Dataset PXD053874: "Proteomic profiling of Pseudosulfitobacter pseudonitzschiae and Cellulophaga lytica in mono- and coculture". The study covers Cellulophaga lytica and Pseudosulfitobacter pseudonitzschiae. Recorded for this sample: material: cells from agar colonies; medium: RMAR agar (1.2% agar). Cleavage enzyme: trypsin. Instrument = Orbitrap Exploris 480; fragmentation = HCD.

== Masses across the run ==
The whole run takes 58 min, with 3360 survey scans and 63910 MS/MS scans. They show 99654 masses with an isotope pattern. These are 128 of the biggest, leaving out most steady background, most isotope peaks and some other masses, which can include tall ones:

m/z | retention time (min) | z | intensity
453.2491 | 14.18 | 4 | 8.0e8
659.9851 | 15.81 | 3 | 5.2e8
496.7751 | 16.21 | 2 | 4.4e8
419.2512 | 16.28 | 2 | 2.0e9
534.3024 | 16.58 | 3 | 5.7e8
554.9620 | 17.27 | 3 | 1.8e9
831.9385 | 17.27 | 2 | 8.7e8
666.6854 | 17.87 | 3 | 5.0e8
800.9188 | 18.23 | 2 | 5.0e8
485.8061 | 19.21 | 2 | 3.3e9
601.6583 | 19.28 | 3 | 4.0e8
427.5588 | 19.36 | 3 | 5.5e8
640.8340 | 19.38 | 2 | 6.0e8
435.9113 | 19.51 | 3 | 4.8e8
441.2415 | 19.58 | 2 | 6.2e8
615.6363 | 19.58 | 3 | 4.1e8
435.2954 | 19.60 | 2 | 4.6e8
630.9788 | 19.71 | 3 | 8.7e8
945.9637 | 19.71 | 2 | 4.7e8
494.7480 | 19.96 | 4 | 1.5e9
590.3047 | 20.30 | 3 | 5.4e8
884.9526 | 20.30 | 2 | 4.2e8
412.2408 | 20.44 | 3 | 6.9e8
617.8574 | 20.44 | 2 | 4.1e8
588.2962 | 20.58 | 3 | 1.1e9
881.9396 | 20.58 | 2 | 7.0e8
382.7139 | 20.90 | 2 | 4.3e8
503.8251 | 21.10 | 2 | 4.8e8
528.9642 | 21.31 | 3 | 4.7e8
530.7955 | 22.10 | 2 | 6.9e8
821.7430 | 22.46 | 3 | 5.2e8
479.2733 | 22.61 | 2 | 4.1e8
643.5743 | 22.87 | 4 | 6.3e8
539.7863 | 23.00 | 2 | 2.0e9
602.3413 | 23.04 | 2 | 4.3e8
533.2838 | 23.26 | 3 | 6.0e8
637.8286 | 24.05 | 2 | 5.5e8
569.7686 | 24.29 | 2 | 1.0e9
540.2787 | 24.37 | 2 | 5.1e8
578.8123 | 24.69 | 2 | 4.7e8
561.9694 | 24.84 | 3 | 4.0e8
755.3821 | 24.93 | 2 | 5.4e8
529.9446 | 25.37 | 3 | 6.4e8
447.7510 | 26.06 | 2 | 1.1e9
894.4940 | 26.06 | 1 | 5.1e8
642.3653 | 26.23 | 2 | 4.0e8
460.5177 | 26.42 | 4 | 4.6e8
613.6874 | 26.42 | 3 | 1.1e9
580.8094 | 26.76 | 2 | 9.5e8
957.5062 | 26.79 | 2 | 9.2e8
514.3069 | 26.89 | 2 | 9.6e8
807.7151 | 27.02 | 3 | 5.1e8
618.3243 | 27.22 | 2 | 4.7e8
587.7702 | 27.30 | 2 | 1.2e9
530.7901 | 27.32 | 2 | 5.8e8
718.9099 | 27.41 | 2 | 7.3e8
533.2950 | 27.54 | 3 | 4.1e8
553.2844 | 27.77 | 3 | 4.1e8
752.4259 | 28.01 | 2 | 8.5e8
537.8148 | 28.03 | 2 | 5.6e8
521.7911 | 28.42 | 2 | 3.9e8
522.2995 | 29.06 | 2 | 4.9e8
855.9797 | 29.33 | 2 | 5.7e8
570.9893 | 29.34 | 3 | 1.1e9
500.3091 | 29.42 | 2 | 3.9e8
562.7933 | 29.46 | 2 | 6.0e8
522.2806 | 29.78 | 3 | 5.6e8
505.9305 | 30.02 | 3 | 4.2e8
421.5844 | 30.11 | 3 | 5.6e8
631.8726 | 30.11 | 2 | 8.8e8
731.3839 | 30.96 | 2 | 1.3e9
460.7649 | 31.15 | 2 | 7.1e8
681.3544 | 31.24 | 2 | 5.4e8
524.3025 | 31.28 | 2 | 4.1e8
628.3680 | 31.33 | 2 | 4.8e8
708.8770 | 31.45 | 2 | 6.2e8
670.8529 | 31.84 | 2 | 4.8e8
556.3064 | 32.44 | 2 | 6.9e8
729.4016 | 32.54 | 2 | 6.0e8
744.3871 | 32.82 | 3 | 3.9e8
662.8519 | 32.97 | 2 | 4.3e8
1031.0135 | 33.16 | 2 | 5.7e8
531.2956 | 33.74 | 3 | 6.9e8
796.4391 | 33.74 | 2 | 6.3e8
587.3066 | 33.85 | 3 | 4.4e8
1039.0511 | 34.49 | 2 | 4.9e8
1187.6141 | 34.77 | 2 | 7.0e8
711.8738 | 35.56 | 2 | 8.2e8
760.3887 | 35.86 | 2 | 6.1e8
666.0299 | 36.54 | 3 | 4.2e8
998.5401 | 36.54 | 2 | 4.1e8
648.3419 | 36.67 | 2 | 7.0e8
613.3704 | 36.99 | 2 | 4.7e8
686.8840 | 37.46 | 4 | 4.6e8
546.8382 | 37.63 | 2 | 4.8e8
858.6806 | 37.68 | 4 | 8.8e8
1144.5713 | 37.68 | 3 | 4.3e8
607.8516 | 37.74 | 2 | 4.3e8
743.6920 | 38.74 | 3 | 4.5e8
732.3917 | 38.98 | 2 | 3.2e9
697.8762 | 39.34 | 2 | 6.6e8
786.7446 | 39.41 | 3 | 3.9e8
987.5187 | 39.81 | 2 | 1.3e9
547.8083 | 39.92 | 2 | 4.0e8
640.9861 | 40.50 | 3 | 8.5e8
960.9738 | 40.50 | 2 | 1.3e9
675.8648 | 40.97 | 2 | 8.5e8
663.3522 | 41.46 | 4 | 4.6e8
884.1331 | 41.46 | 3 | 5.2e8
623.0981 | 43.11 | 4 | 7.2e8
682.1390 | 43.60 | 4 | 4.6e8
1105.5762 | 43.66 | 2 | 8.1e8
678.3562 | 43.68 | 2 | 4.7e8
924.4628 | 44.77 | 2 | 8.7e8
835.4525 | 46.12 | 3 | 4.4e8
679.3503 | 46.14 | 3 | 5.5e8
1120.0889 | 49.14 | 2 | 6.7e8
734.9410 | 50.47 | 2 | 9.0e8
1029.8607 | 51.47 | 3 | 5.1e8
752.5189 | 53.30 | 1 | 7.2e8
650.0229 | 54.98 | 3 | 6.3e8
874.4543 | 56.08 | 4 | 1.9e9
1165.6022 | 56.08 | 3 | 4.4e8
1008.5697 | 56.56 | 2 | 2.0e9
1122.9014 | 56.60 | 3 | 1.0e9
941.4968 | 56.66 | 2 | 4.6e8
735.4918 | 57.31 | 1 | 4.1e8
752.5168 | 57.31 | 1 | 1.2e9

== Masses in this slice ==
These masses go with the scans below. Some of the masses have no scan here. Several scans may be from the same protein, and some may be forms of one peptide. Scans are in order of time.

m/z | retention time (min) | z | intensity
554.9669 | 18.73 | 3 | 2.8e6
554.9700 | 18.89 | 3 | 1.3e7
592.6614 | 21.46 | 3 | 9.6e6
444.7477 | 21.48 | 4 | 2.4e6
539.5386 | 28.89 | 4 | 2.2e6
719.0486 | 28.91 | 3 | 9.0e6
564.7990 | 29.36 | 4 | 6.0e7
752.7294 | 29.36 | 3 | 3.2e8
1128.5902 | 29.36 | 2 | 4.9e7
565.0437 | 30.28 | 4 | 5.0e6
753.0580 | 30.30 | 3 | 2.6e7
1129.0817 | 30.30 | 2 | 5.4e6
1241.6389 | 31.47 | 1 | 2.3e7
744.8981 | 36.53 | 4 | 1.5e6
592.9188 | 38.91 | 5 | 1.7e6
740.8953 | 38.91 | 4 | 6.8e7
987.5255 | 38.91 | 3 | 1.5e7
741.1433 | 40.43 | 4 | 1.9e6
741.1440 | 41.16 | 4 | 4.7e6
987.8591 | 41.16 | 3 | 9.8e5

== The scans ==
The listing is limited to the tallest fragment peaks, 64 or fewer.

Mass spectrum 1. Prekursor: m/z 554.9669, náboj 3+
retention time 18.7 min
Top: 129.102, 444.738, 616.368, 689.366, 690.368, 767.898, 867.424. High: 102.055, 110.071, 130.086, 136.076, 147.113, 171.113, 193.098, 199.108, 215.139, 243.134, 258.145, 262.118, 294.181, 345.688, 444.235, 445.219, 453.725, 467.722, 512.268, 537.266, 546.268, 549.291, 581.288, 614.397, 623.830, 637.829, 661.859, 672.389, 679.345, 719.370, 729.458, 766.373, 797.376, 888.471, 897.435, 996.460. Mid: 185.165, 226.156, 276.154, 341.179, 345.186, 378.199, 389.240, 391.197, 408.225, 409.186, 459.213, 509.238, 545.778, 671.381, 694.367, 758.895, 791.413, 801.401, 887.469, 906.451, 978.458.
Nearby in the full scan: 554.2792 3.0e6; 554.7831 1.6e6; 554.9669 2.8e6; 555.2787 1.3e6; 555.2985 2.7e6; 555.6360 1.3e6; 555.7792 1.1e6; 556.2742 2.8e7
Candidate: KPDGVENGHIGGILEK 0.99
From: Nucleoside diphosphate kinase (ndk, F0RH61)
Explained peaks:
- 102.06: E immonium
- 110.07: H immonium
- 129.10: y1-H2O+
- 130.09: y1-NH3+
- 147.11: y1+
- 226.16: b2+
- 258.15: y2-H2O+
- 276.15: y2+
- 341.18: b3+
- 389.24: y3+
- 459.21: b9-NH3++
- 467.72: b9++
- 512.27: y15+++
- 549.29: parent-NH3+++
- 581.29: b12++
- 616.37: y6+
- 637.83: b13++
- 661.86: y13++
- 694.37: b14++
- 719.37: y14++
- 729.46: y7+
- 758.90: b15++
- 767.90: y15++
- 797.38: b8+

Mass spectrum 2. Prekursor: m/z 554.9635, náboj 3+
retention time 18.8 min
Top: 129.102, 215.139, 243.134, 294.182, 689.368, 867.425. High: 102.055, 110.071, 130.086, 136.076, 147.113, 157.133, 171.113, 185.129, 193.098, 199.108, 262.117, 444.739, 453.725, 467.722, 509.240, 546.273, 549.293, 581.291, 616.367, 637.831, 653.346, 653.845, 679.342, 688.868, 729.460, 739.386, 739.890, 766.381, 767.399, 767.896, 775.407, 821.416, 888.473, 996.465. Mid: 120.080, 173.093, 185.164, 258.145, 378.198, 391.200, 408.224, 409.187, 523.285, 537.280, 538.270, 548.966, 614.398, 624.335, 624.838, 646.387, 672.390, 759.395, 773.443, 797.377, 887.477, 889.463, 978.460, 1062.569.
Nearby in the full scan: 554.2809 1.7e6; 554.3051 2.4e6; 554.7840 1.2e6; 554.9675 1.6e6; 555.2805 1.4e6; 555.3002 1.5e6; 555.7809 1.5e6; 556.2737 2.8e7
Same precursor as scan 1 and at about the same time. Shared peaks include scan 1's b8+, b9++, b12++, b13++, y1+, y6+, y7+ and y15++.
Candidate: KPDGVENGHIGGILEK 0.85 / none of these 0.15
From: Nucleoside diphosphate kinase (ndk, F0RH61)
Explained peaks:
- 102.06: E immonium
- 110.07: H immonium
- 129.10: y1-H2O+
- 130.09: y1-NH3+
- 147.11: y1+
- 258.15: y2-H2O+
- 467.72: b9++
- 548.97: parent-H2O+++
- 549.29: parent-NH3+++
- 581.29: b12++
- 616.37: y6+
- 624.34: y12-H2O++
- 624.84: y12-NH3++
- 637.83: b13++
- 653.35: y13-NH3++
- 653.85: y13-NH3++ isotope
- 729.46: y7+
- 759.40: y15-NH3++
- 767.90: y15++
- 797.38: b8+

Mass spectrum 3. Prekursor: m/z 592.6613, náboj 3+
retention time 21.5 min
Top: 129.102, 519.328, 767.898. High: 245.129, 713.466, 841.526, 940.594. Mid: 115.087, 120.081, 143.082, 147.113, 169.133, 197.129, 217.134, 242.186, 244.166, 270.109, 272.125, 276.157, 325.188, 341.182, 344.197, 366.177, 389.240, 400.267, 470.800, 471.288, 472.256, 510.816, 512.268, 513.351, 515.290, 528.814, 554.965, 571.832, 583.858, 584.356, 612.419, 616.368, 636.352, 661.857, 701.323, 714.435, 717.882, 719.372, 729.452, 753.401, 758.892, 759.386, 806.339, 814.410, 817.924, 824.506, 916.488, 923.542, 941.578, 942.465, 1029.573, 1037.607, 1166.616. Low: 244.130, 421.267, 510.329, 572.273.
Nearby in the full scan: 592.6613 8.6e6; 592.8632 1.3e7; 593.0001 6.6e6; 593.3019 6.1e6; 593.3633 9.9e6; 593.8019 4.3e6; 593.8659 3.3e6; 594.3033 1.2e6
Compared with scan 1, the neutral mass is about 113.08 Da heavier. The peaks in common include scan 1's y2+, y3+, y6+, y7+, y13++, y14++, y15++ and y15+++.
Candidate: IKPDGVENGHIGGILEK 0.99
From: Nucleoside diphosphate kinase (ndk, F0RH61)
Explained peaks:
- 129.10: y1-H2O+
- 147.11: y1+
- 242.19: b2+
- 276.16: y2+
- 389.24: y3+
- 512.27: y15+++
- 554.97: y16+++
- 616.37: y6+
- 661.86: y13++
- 719.37: y14++
- 729.45: y7+
- 758.89: y15-H2O++
- 759.39: y15-NH3++
- 767.90: y15++
- 1166.62: y11+

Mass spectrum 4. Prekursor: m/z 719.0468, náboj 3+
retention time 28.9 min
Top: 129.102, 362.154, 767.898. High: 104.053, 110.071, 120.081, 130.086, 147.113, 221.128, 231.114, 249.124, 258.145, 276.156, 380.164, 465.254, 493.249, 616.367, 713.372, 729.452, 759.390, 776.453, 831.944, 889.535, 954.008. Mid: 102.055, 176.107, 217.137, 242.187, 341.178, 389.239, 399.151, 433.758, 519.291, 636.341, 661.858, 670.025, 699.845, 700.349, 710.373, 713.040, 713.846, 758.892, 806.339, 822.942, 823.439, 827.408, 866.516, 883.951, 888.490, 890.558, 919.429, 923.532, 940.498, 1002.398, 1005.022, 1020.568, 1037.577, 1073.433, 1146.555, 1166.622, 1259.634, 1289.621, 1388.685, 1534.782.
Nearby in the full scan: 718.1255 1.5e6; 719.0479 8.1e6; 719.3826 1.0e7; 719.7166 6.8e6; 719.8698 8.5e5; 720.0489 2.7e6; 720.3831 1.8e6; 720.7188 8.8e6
Compared with scan 3, this peptide measures about 379.16 Da heavier. Recurring here: scan 3's y1+, y2+, y3+, y6+, y7+, y11+, y13++ and y15++.
Candidate: FTMIKPDGVENGHIGGILEK 0.99
From: Nucleoside diphosphate kinase (ndk, F0RH61)
Explained peaks:
- 102.06: E immonium
- 104.05: M immonium
- 110.07: H immonium
- 120.08: F immonium
- 129.10: y1-H2O+
- 130.09: y1-NH3+
- 147.11: y1+
- 221.13: a2+
- 231.11: b2-H2O+
- 242.19: internal-IK
- 249.12: b2+
- 258.15: y2-H2O+
- 276.16: y2+
- 362.15: b3-H2O+
- 380.16: b3+
- 389.24: y3+
- 433.76: y8++
- 465.25: a4+
- 493.25: b4+
- 519.29: y10++
- 616.37: y6+
- 636.34: y18+++
- 661.86: y13++
- 670.03: y19+++
- 710.37: y14-H2O++
- 713.04: parent-H2O+++
- 713.37: parent-NH3+++
- 713.85: b13++
- 729.45: y7+
- 758.89: y15-H2O++
- 759.39: y15-NH3++
- 767.90: y15++
- 822.94: y16-H2O++
- 823.44: y16-NH3++
- 827.41: b16++
- 831.94: y16++
- 866.52: y8+
- 883.95: b17++
- 888.49: y17++
- 923.53: y9+
- 940.50: b18++
- 954.01: y18++
- 1005.02: b19++
- 1037.58: y10+
- 1166.62: y11+
- 1289.62: b12+
- 1534.78: y15+

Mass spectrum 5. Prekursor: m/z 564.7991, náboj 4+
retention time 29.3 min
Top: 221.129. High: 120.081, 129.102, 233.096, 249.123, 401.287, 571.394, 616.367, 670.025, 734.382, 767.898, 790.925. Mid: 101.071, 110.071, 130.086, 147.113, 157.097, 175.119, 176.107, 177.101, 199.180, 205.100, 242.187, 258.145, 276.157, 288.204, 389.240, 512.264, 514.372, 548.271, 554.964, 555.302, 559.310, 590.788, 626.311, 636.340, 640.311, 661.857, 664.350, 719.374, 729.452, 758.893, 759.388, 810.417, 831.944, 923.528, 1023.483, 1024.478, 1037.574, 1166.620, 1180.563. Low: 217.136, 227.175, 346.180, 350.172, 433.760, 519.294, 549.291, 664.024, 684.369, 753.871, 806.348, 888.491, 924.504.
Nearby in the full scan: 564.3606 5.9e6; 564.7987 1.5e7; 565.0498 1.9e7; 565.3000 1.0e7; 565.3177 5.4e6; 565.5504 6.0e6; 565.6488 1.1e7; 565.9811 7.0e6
Relative to scan 4, the neutral mass is about 101.05 Da heavier. Shared peaks include that scan's y10++, y11+, y13++, y15++, y16++, y17++, y18+++ and y19+++. Shifted by that mass: scan 4's b2+ to 350.17 (b3+ here).
Candidate: TFTMIKPDGVENGHIGGILEK 0.99
From: Nucleoside diphosphate kinase (ndk, F0RH61)
Explained peaks:
- 110.07: H immonium
- 120.08: F immonium
- 129.10: y1-H2O+
- 130.09: y1-NH3+
- 147.11: y1+
- 157.10: internal-GV
- 199.18: internal-IL-CO
- 205.10: internal-TM-CO
- 221.13: a2+
- 227.18: internal-IL
- 233.10: internal-TM
- 242.19: internal-IK
- 249.12: b2+
- 258.15: y2-H2O+
- 276.16: y2+
- 346.18: internal-TMI
- 350.17: b3+
- 389.24: y3+
- 433.76: y8++
- 512.26: y15+++
- 519.29: y10++
- 554.96: y16+++
- 555.30: y16+++ isotope
- 616.37: y6+
- 636.34: y18+++
- 661.86: y13++
- 670.03: y19+++
- 719.37: y14++
- 729.45: y7+
- 758.89: y15-H2O++
- 759.39: y15-NH3++
- 767.90: y15++
- 831.94: y16++
- 888.49: y17++
- 923.53: y9+
- 1037.57: y10+
- 1166.62: y11+

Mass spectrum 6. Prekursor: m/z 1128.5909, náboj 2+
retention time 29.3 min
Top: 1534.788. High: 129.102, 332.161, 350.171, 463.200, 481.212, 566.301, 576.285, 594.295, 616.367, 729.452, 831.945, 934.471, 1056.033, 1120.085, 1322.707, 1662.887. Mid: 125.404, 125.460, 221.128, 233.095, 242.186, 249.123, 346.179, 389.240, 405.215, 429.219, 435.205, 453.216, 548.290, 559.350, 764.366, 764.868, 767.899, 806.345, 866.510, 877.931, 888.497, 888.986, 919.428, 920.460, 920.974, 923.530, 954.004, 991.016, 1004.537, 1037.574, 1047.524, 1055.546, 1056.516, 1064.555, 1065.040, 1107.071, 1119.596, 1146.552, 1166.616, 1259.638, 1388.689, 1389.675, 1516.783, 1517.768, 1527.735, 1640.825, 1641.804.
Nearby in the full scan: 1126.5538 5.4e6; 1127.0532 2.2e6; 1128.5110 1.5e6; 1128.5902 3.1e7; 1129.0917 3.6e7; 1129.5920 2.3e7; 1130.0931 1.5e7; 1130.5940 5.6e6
Same neutral mass as scan 5, at another charge and at about the same time. The peaks in common include scan 5's y3+, y6+, y7+, y9+, y10+, y11+, y15++ and y16++.
Candidate: TFTMIKPDGVENGHIGGILEK 0.99
From: Nucleoside diphosphate kinase (ndk, F0RH61)
Explained peaks:
- 129.10: y1-H2O+
- 221.13: a2+
- 233.10: internal-TM
- 242.19: internal-IK
- 249.12: b2+
- 332.16: b3-H2O+
- 346.18: internal-TMI
- 350.17: b3+
- 389.24: y3+
- 453.22: a4+
- 463.20: b4-H2O+
- 481.21: b4+
- 559.35: y5+
- 566.30: a5+
- 576.29: b5-H2O+
- 594.30: b5+
- 616.37: y6+
- 729.45: y7+
- 764.37: b14++
- 764.87: b14++ isotope
- 767.90: y15++
- 831.95: y16++
- 866.51: y8+
- 877.93: b17++
- 923.53: y9+
- 934.47: b8+
- 954.00: y18++
- 991.02: b19++
- 1004.54: y19++
- 1037.57: y10+
- 1055.55: b20++
- 1120.09: parent-NH3++
- 1166.62: y11+
- 1322.71: y13+
- 1516.78: y15-H2O+
- 1517.77: y15-NH3+
- 1527.74: b14+
- 1534.79: y15+
- 1640.83: b15+
- 1662.89: y16+

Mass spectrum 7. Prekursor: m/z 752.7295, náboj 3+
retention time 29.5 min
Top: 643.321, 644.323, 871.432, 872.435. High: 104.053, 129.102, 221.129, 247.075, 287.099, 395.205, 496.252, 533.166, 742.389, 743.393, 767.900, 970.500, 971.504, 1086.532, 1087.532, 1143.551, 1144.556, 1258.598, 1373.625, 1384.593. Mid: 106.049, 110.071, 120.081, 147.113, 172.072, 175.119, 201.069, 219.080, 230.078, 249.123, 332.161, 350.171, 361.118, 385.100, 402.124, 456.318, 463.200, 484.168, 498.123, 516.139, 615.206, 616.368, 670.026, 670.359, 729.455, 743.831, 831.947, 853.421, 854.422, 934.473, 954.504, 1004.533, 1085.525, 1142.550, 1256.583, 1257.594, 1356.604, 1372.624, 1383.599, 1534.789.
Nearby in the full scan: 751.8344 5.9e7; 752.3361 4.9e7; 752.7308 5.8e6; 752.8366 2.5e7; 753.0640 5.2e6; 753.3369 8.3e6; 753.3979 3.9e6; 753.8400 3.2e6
The same neutral mass as scan 6, at another charge and at about the same time. The peaks in common include that scan's b3+, b8+, y6+, y7+, y15+, y15++, y16++ and y19++.
Candidate: TFTMIKPDGVENGHIGGILEK 0.90
From: Nucleoside diphosphate kinase (ndk, F0RH61)
Explained peaks:
- 104.05: M immonium
- 110.07: H immonium
- 120.08: F immonium
- 129.10: y1-H2O+
- 147.11: y1+
- 221.13: a2+
- 249.12: b2+
- 332.16: b3-H2O+
- 350.17: b3+
- 463.20: b4-H2O+
- 496.25: b9++
- 616.37: y6+
- 670.03: y19+++
- 670.36: y19+++ isotope
- 729.46: y7+
- 767.90: y15++
- 831.95: y16++
- 934.47: b8+
- 1004.53: y19++
- 1534.79: y15+
Probable co-eluting peptide: MDNGDVEVFTGYR (2+), giving y1+ 175.12, b2+ 247.08, b3+ 361.12, y3+ 395.21, b5+ 533.17, y5+ 643.32, y6+ 742.39, y7+ 871.43, y8+ 970.50, y9+ 1085.53, y10+ 1142.55

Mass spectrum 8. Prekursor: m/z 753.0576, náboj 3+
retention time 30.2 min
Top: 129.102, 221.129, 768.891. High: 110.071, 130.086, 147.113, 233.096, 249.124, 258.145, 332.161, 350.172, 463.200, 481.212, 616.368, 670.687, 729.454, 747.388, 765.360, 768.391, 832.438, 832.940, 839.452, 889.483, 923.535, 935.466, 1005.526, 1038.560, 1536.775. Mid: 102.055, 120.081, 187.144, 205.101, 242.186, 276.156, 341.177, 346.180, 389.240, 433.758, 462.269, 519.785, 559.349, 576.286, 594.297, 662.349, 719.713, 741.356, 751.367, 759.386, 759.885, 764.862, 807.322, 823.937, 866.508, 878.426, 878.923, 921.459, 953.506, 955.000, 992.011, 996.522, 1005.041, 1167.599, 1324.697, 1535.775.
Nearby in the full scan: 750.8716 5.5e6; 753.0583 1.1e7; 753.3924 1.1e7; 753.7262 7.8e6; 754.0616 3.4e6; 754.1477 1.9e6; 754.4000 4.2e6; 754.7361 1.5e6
Compared with scan 5, this peptide measures about 0.98 Da heavier. Recurring here: scan 5's b3+, y1+, y2+, y3+, y6+, y7+, y8++ and y9+. Shifted by that mass, divided by the ion's charge: that scan's y10+ to 1038.56, y10++ to 519.79, y11+ to 1167.60, y13++ to 662.35, y15++ to 768.39.
Candidate: TFTMIKPDGVEN(+0.98)GHIGGILEK 0.99
From: Nucleoside diphosphate kinase (ndk, F0RH61)
Explained peaks:
- 102.06: E immonium
- 110.07: H immonium
- 120.08: F immonium
- 129.10: y1-H2O+
- 130.09: y1-NH3+
- 147.11: y1+
- 205.10: internal-TM-CO
- 221.13: a2+
- 233.10: internal-TM
- 242.19: internal-IK
- 249.12: b2+
- 258.15: y2-H2O+
- 276.16: y2+
- 332.16: b3-H2O+
- 346.18: internal-TMI
- 350.17: b3+
- 389.24: y3+
- 433.76: y8++
- 462.27: y9++
- 463.20: b4-H2O+
- 481.21: b4+
- 519.79: y10++
- 559.35: y5+
- 576.29: b5-H2O+
- 594.30: b5+
- 616.37: y6+
- 662.35: y13++
- 729.45: y7+
- 747.39: parent-NH3+++
- 759.39: y15-H2O++
- 759.89: y15-NH3++
- 764.86: b14++
- 768.39: y15++
- 768.89: y15++ isotope
- 832.44: y16++
- 866.51: y8+
- 878.43: b17++
- 878.92: b17++ isotope
- 923.54: y9+
- 996.52: y19-NH3++
- 1038.56: y10+
- 1167.60: y11+
- 1535.78: y15+
- 1536.78: y15+ isotope

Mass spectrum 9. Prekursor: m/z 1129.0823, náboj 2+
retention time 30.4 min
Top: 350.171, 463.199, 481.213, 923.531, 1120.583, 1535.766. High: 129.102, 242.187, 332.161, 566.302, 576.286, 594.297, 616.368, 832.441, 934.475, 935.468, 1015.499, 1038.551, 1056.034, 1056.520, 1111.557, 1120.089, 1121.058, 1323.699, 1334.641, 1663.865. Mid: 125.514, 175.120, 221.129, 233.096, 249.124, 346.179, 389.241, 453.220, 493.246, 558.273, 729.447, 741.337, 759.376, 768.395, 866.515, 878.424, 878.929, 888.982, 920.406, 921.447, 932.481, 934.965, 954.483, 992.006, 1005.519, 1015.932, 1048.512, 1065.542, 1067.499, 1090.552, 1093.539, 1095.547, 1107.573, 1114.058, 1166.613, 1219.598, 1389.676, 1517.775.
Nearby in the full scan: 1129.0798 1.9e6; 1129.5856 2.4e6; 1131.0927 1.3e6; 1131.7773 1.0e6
The same neutral mass as scan 8, in a different charge state and at about the same time. Recurring here: that scan's y6+, y7+, y8+, y9+, y10+, y15+, y15++ and y16++.
Candidate: TFTMIKPDGVEN(+0.98)GHIGGILEK 0.99
From: Nucleoside diphosphate kinase (ndk, F0RH61)
Explained peaks:
- 129.10: y1-H2O+
- 221.13: a2+
- 233.10: internal-TM
- 242.19: internal-IK
- 249.12: b2+
- 332.16: b3-H2O+
- 346.18: internal-TMI
- 350.17: b3+
- 389.24: y3+
- 453.22: a4+
- 463.20: b4-H2O+
- 481.21: b4+
- 493.25: internal-FTMI
- 566.30: a5+
- 576.29: b5-H2O+
- 594.30: b5+
- 616.37: y6+
- 729.45: y7+
- 759.38: y15-H2O++
- 768.40: y15++
- 832.44: y16++
- 866.52: y8+
- 878.42: b17++
- 878.93: b17++ isotope
- 888.98: y17++
- 923.53: y9+
- 934.48: b8+
- 934.97: b18++
- 935.47: b18++ isotope
- 1038.55: y10+
- 1056.03: b20++
- 1090.55: b10+
- 1120.09: parent-H2O++
- 1120.58: parent-NH3++
- 1219.60: b11+
- 1323.70: y13+
- 1334.64: b12+
- 1517.78: y15-H2O+
- 1535.77: y15+
- 1663.87: y16+

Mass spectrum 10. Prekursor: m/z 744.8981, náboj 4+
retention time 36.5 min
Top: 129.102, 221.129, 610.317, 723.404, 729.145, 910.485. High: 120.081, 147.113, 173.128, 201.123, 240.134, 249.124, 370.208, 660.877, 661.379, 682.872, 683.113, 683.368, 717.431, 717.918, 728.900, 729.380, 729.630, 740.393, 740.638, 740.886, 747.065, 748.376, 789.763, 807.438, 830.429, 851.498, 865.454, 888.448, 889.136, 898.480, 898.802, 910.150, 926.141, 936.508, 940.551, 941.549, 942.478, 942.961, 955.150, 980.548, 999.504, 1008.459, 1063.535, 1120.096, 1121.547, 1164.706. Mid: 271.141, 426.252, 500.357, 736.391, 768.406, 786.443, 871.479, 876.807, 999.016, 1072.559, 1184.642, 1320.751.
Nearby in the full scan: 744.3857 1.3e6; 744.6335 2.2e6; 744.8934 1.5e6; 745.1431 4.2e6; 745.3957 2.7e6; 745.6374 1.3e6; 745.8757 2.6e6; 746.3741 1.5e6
Against scan 5, the neutral mass is about 720.40 Da heavier. Recurring here: that scan's b2+ and y1+. Shifted by that mass, divided by the ion's charge: that scan's y19+++ to 910.15 (y26+++ here).
Candidate: TFTM(+15.99)IKPDGVENGHIGGILEKITSAGFK 0.90
From: Nucleoside diphosphate kinase (ndk, F0RH61)
Explained peaks:
- 120.08: F immonium
- 129.10: y1-H2O+
- 147.11: y1+
- 221.13: a2+
- 249.12: b2+
- 426.25: y8++
- 610.32: y6+
- 660.88: y13++
- 661.38: y13++ isotope
- 717.43: y14++
- 723.40: y7+
- 740.39: parent-H2O++++
- 740.64: parent-NH3++++
- 740.89: parent-NH3++++ isotope
- 747.07: y22+++
- 789.76: b22+++
- 851.50: y8+
- 871.48: y17++
- 910.15: y26+++
- 910.49: y26+++ isotope
- 942.48: b18++
- 980.55: y9+
- 999.02: b19++
- 1063.54: b20++
- 1120.10: y22++
- 1320.75: y13+

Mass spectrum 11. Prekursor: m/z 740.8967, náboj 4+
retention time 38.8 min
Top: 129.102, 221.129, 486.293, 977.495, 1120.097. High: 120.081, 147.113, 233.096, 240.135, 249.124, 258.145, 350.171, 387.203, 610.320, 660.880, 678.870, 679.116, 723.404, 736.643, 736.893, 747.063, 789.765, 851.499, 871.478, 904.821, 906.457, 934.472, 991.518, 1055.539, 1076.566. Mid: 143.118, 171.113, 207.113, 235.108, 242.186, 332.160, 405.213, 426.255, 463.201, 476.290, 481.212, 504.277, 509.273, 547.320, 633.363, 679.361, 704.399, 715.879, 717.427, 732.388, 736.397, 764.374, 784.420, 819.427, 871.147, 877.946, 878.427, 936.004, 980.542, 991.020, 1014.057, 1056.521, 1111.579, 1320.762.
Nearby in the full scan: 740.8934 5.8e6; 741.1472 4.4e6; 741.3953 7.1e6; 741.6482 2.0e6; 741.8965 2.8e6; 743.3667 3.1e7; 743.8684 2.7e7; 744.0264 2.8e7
Compared with scan 10, this peptide measures about 16.01 Da lighter. Recurring here: scan 10's y8++, y9+, y13+, y13++, y14++, y17++, y22++ and y22+++. Moved by the same mass, divided by the ion's charge: that scan's b19++ to 991.02, b20++ to 1055.54, b22+++ to 784.42, y26+++ to 904.82.
Candidate: TFTMIKPDGVENGHIGGILEKITSAGFK 0.99
From: Nucleoside diphosphate kinase (ndk, F0RH61)
Explained peaks:
- 120.08: F immonium
- 129.10: y1-H2O+
- 143.12: internal-IG-CO
- 147.11: y1+
- 171.11: internal-IG
- 221.13: a2+
- 233.10: internal-TM
- 240.14: internal-EK-H2O
- 242.19: internal-IK
- 249.12: b2+
- 258.15: internal-EK
- 332.16: b3-H2O+
- 350.17: b3+
- 405.21: y4-NH3+
- 426.26: y8++
- 463.20: b4-H2O+
- 481.21: b4+
- 509.27: y5+
- 547.32: y10++
- 610.32: y6+
- 660.88: y13++
- 678.87: y26++++
- 679.12: y26++++ isotope
- 679.36: y26++++ 2nd isotope
- 717.43: y14++
- 723.40: y7+
- 736.40: parent-H2O++++
- 736.64: parent-NH3++++
- 736.89: parent-NH3++++ isotope
- 747.06: y22+++
- 764.37: b14++
- 784.42: b22+++
- 789.77: y23+++
- 851.50: y8+
- 871.15: y25+++
- 871.48: y17++
- 904.82: y26+++
- 934.47: b8+
- 936.00: y18++
- 980.54: y9+
- 991.02: b19++
- 991.52: b19++ isotope
- 1014.06: y20++
- 1055.54: b20++
- 1111.58: y22-NH3++
- 1120.10: y22++
- 1320.76: y13+

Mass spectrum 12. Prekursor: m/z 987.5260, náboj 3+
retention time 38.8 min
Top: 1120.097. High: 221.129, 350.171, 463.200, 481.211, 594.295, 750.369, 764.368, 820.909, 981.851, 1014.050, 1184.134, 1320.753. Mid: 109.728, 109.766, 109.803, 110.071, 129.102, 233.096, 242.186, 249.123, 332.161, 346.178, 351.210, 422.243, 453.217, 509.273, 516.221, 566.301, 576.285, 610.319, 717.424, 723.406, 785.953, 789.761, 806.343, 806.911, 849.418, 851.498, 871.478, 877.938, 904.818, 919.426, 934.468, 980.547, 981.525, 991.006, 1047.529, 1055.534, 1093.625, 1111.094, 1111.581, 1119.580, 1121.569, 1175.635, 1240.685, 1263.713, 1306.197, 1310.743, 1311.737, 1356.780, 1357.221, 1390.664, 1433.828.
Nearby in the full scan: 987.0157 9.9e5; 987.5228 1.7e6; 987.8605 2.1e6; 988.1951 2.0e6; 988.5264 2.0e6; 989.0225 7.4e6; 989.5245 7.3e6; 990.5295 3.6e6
The same neutral mass as scan 11, at another charge and at about the same time. The peaks in common include that scan's y8+, y9+, y13+, y14++, y17++, y20++, y22++ and y26+++.
Candidate: TFTMIKPDGVENGHIGGILEKITSAGFK 0.99
From: Nucleoside diphosphate kinase (ndk, F0RH61)
Explained peaks:
- 110.07: H immonium
- 129.10: y1-H2O+
- 221.13: a2+
- 233.10: internal-TM
- 242.19: internal-IK
- 249.12: b2+
- 332.16: b3-H2O+
- 346.18: internal-TMI
- 350.17: b3+
- 422.24: y4+
- 453.22: a4+
- 463.20: b4-H2O+
- 481.21: b4+
- 509.27: y5+
- 566.30: a5+
- 576.29: b5-H2O+
- 594.30: b5+
- 610.32: y6+
- 717.42: y14++
- 723.41: y7+
- 764.37: b14++
- 785.95: y15++
- 820.91: b15++
- 849.42: b16++
- 851.50: y8+
- 871.48: y17++
- 877.94: b17++
- 904.82: y26+++
- 934.47: b8+
- 980.55: y9+
- 981.53: parent-H2O+++
- 981.85: parent-NH3+++
- 991.01: b19++
- 1014.05: y20++
- 1055.53: b20++
- 1093.63: y10+
- 1111.09: y22-H2O++
- 1111.58: y22-NH3++
- 1119.58: b21++
- 1120.10: y22++
- 1175.64: y23-NH3++
- 1184.13: y23++
- 1240.69: y24++
- 1263.71: y12+
- 1306.20: y25++
- 1320.75: y13+
- 1390.66: b13+
- 1433.83: y14+

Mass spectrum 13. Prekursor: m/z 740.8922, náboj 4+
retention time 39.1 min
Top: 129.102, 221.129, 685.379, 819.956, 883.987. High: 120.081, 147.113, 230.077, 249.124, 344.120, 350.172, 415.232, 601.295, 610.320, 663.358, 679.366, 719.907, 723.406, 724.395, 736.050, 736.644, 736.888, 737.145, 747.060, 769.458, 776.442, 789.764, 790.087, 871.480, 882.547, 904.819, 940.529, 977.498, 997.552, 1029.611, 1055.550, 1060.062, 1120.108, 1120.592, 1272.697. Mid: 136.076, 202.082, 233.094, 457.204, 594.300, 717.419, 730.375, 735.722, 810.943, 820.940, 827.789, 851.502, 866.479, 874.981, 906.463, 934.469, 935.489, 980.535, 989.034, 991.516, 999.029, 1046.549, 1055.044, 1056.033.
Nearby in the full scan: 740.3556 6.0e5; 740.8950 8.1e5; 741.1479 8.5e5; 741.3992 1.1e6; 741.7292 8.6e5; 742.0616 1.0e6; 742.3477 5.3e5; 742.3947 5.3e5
The same neutral mass as scan 12, at another charge and at about the same time. Shared peaks include scan 12's y6+, y7+, y8+, y9+, y14++, y17++, y22++ and y26+++.
Candidate: TFTMIKPDGVENGHIGGILEKITSAGFK 0.90
From: Nucleoside diphosphate kinase (ndk, F0RH61)
Explained peaks:
- 120.08: F immonium
- 129.10: y1-H2O+
- 147.11: y1+
- 221.13: a2+
- 249.12: b2+
- 350.17: b3+
- 594.30: b5+
- 601.30: b11-H2O++
- 610.32: y6+
- 717.42: y14++
- 723.41: y7+
- 736.64: parent-NH3++++
- 747.06: y22+++
- 789.76: y23+++
- 851.50: y8+
- 871.48: y17++
- 904.82: y26+++
- 934.47: b8+
- 980.54: y9+
- 1046.55: b20-H2O++
- 1055.55: b20++
- 1120.11: y22++

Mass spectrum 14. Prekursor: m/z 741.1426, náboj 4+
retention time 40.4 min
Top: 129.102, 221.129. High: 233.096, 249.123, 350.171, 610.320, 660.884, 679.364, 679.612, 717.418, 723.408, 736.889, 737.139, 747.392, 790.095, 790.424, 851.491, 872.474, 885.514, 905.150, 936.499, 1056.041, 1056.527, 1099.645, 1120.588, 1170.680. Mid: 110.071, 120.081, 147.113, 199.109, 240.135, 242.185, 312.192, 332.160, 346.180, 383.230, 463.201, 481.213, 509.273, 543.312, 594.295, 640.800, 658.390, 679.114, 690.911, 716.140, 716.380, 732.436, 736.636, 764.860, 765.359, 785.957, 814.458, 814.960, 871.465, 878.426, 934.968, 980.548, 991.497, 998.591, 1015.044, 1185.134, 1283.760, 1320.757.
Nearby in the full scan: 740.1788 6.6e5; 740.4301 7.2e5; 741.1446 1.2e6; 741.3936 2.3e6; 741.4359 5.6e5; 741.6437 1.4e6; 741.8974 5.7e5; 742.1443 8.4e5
Compared with scan 11, the neutral mass is about 0.98 Da heavier. Shared peaks include that scan's y5+, y6+, y7+, y8+, y9+, y13+, y13++ and y14++. Moved by the same mass, divided by the ion's charge: that scan's b14++ to 764.86, b20++ to 1056.04, y18++ to 936.50, y22++ to 1120.59, y22+++ to 747.39.
Candidate: TFTMIKPDGVEN(+0.98)GHIGGILEKITSAGFK 0.95
From: Nucleoside diphosphate kinase (ndk, F0RH61)
Explained peaks:
- 110.07: H immonium
- 120.08: F immonium
- 129.10: y1-H2O+
- 147.11: y1+
- 221.13: a2+
- 233.10: internal-TM
- 242.19: internal-IK
- 249.12: b2+
- 332.16: b3-H2O+
- 346.18: internal-TMI
- 350.17: b3+
- 463.20: b4-H2O+
- 481.21: b4+
- 509.27: y5+
- 543.31: y16+++
- 594.30: b5+
- 610.32: y6+
- 660.88: y13++
- 679.11: y26++++
- 679.36: y26++++ isotope
- 679.61: y26++++ 2nd isotope
- 717.42: y14++
- 723.41: y7+
- 736.64: parent-H2O++++
- 736.89: parent-NH3++++
- 737.14: parent-NH3++++ isotope
- 747.39: y22+++
- 764.86: b14++
- 765.36: b14++ isotope
- 785.96: y15++
- 790.10: y23+++
- 790.42: y23+++ isotope
- 814.46: y16++
- 814.96: y16++ isotope
- 851.49: y8+
- 871.47: y25+++
- 878.43: b17++
- 905.15: y26+++
- 934.97: b18++
- 936.50: y18++
- 980.55: y9+
- 991.50: b9+
- 1056.04: b20++
- 1120.59: y22++
- 1320.76: y13+

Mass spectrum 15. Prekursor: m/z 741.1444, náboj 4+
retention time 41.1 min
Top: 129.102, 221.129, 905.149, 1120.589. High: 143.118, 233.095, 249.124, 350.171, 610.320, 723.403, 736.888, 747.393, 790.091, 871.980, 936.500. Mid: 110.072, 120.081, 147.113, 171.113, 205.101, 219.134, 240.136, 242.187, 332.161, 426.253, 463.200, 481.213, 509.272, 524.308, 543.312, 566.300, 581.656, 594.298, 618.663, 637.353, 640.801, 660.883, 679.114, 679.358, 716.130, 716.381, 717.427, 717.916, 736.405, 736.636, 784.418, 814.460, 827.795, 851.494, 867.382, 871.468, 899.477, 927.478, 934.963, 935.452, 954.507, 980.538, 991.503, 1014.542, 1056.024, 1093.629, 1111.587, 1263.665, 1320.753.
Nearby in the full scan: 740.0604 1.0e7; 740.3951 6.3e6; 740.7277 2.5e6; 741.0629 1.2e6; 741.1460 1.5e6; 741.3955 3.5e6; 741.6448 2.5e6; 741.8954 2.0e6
The same precursor as scan 14. The peaks in common include that scan's y16+++, y18++, y22++, y22+++, y23+++, y25+++, y26+++ and y26++++.
Candidate: TFTMIKPDGVEN(+0.98)GHIGGILEKITSAGFK 0.98
From: Nucleoside diphosphate kinase (ndk, F0RH61)
Explained peaks:
- 110.07: H immonium
- 120.08: F immonium
- 129.10: y1-H2O+
- 143.12: internal-IG-CO
- 147.11: y1+
- 171.11: internal-IG
- 205.10: internal-TM-CO
- 221.13: a2+
- 233.10: internal-TM
- 242.19: internal-IK
- 249.12: b2+
- 332.16: b3-H2O+
- 350.17: b3+
- 426.25: y8++
- 463.20: b4-H2O+
- 481.21: b4+
- 509.27: y5+
- 524.31: y15+++
- 543.31: y16+++
- 566.30: a5+
- 581.66: y17+++
- 594.30: b5+
- 610.32: y6+
- 660.88: y13++
- 679.11: y26++++
- 717.43: y14++
- 723.40: y7+
- 736.64: parent-H2O++++
- 736.89: parent-NH3++++
- 747.39: y22+++
- 790.09: y23+++
- 814.46: y16++
- 827.80: y24+++
- 851.49: y8+
- 871.47: y25+++
- 871.98: y17++
- 905.15: y26+++
- 927.48: y18-H2O++
- 934.96: b18++
- 936.50: y18++
- 980.54: y9+
- 991.50: b9+
- 1014.54: y20++
- 1056.02: b20++
- 1093.63: y10+
- 1111.59: y22-H2O++
- 1120.59: y22++
- 1320.75: y13+

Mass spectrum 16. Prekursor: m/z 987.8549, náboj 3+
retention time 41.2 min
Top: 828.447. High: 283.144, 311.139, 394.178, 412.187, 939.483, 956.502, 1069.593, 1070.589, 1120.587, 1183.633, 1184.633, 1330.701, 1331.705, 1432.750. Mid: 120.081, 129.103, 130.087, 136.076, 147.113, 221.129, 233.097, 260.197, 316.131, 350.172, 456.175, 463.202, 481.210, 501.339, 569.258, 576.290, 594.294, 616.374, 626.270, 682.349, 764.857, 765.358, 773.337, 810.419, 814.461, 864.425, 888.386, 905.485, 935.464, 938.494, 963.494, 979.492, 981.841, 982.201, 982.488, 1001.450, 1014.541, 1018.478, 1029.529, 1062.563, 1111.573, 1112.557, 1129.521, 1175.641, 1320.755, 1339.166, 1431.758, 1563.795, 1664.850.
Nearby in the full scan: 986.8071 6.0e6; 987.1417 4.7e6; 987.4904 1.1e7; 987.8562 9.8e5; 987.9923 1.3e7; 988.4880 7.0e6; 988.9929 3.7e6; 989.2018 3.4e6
Same neutral mass as scan 14, in a different charge state. Recurring here: that scan's b3+, b4+, b5+, b14++, y1+, y13+, y16++ and y22++.
Candidate: TFTMIKPDGVEN(+0.98)GHIGGILEKITSAGFK 0.85 / none of these 0.15
From: Nucleoside diphosphate kinase (ndk, F0RH61)
Explained peaks:
- 120.08: F immonium
- 129.10: y1-H2O+
- 130.09: y1-NH3+
- 147.11: y1+
- 221.13: a2+
- 350.17: b3+
- 463.20: b4-H2O+
- 481.21: b4+
- 576.29: b5-H2O+
- 594.29: b5+
- 764.86: b14++
- 765.36: b14++ isotope
- 814.46: y16++
- 981.84: parent-H2O+++
- 982.49: b19-H2O++
- 1014.54: y20++
- 1111.57: b21-NH3++
- 1120.59: y22++
- 1184.63: y23++
- 1320.76: y13+

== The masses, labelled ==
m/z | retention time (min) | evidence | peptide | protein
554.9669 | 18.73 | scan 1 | KPDGVENGHIGGILEK | ndk
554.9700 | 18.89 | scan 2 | KPDGVENGHIGGILEK | ndk
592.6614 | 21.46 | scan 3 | IKPDGVENGHIGGILEK | ndk
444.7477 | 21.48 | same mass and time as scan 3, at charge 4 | IKPDGVENGHIGGILEK | ndk
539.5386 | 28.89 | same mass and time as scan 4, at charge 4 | FTMIKPDGVENGHIGGILEK | ndk
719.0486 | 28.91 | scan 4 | FTMIKPDGVENGHIGGILEK | ndk
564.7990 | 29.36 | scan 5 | TFTMIKPDGVENGHIGGILEK | ndk
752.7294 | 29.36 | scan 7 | TFTMIKPDGVENGHIGGILEK | ndk
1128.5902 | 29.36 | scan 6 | TFTMIKPDGVENGHIGGILEK | ndk
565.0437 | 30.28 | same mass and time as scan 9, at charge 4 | TFTMIKPDGVEN(+0.98)GHIGGILEK | ndk
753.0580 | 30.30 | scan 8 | TFTMIKPDGVEN(+0.98)GHIGGILEK | ndk
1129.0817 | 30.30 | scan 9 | TFTMIKPDGVEN(+0.98)GHIGGILEK | ndk
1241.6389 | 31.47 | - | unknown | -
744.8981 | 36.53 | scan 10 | TFTM(+15.99)IKPDGVENGHIGGILEKITSAGFK | ndk
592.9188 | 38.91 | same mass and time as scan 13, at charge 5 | TFTMIKPDGVENGHIGGILEKITSAGFK | ndk
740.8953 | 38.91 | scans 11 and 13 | TFTMIKPDGVENGHIGGILEKITSAGFK | ndk
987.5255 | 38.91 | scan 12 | TFTMIKPDGVENGHIGGILEKITSAGFK | ndk
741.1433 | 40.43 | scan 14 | TFTMIKPDGVEN(+0.98)GHIGGILEKITSAGFK | ndk
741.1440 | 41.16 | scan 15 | TFTMIKPDGVEN(+0.98)GHIGGILEKITSAGFK | ndk
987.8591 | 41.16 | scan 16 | TFTMIKPDGVEN(+0.98)GHIGGILEKITSAGFK | ndk

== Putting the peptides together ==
- Scans 1, 2, 3, 4, 5, 6, 7, 8, 9, 10, 11, 12, 13, 14, 15 and 16: 5 peptides of Nucleoside diphosphate kinase (ndk, F0RH61). These scans cover residues 6-33 of its 139 residues.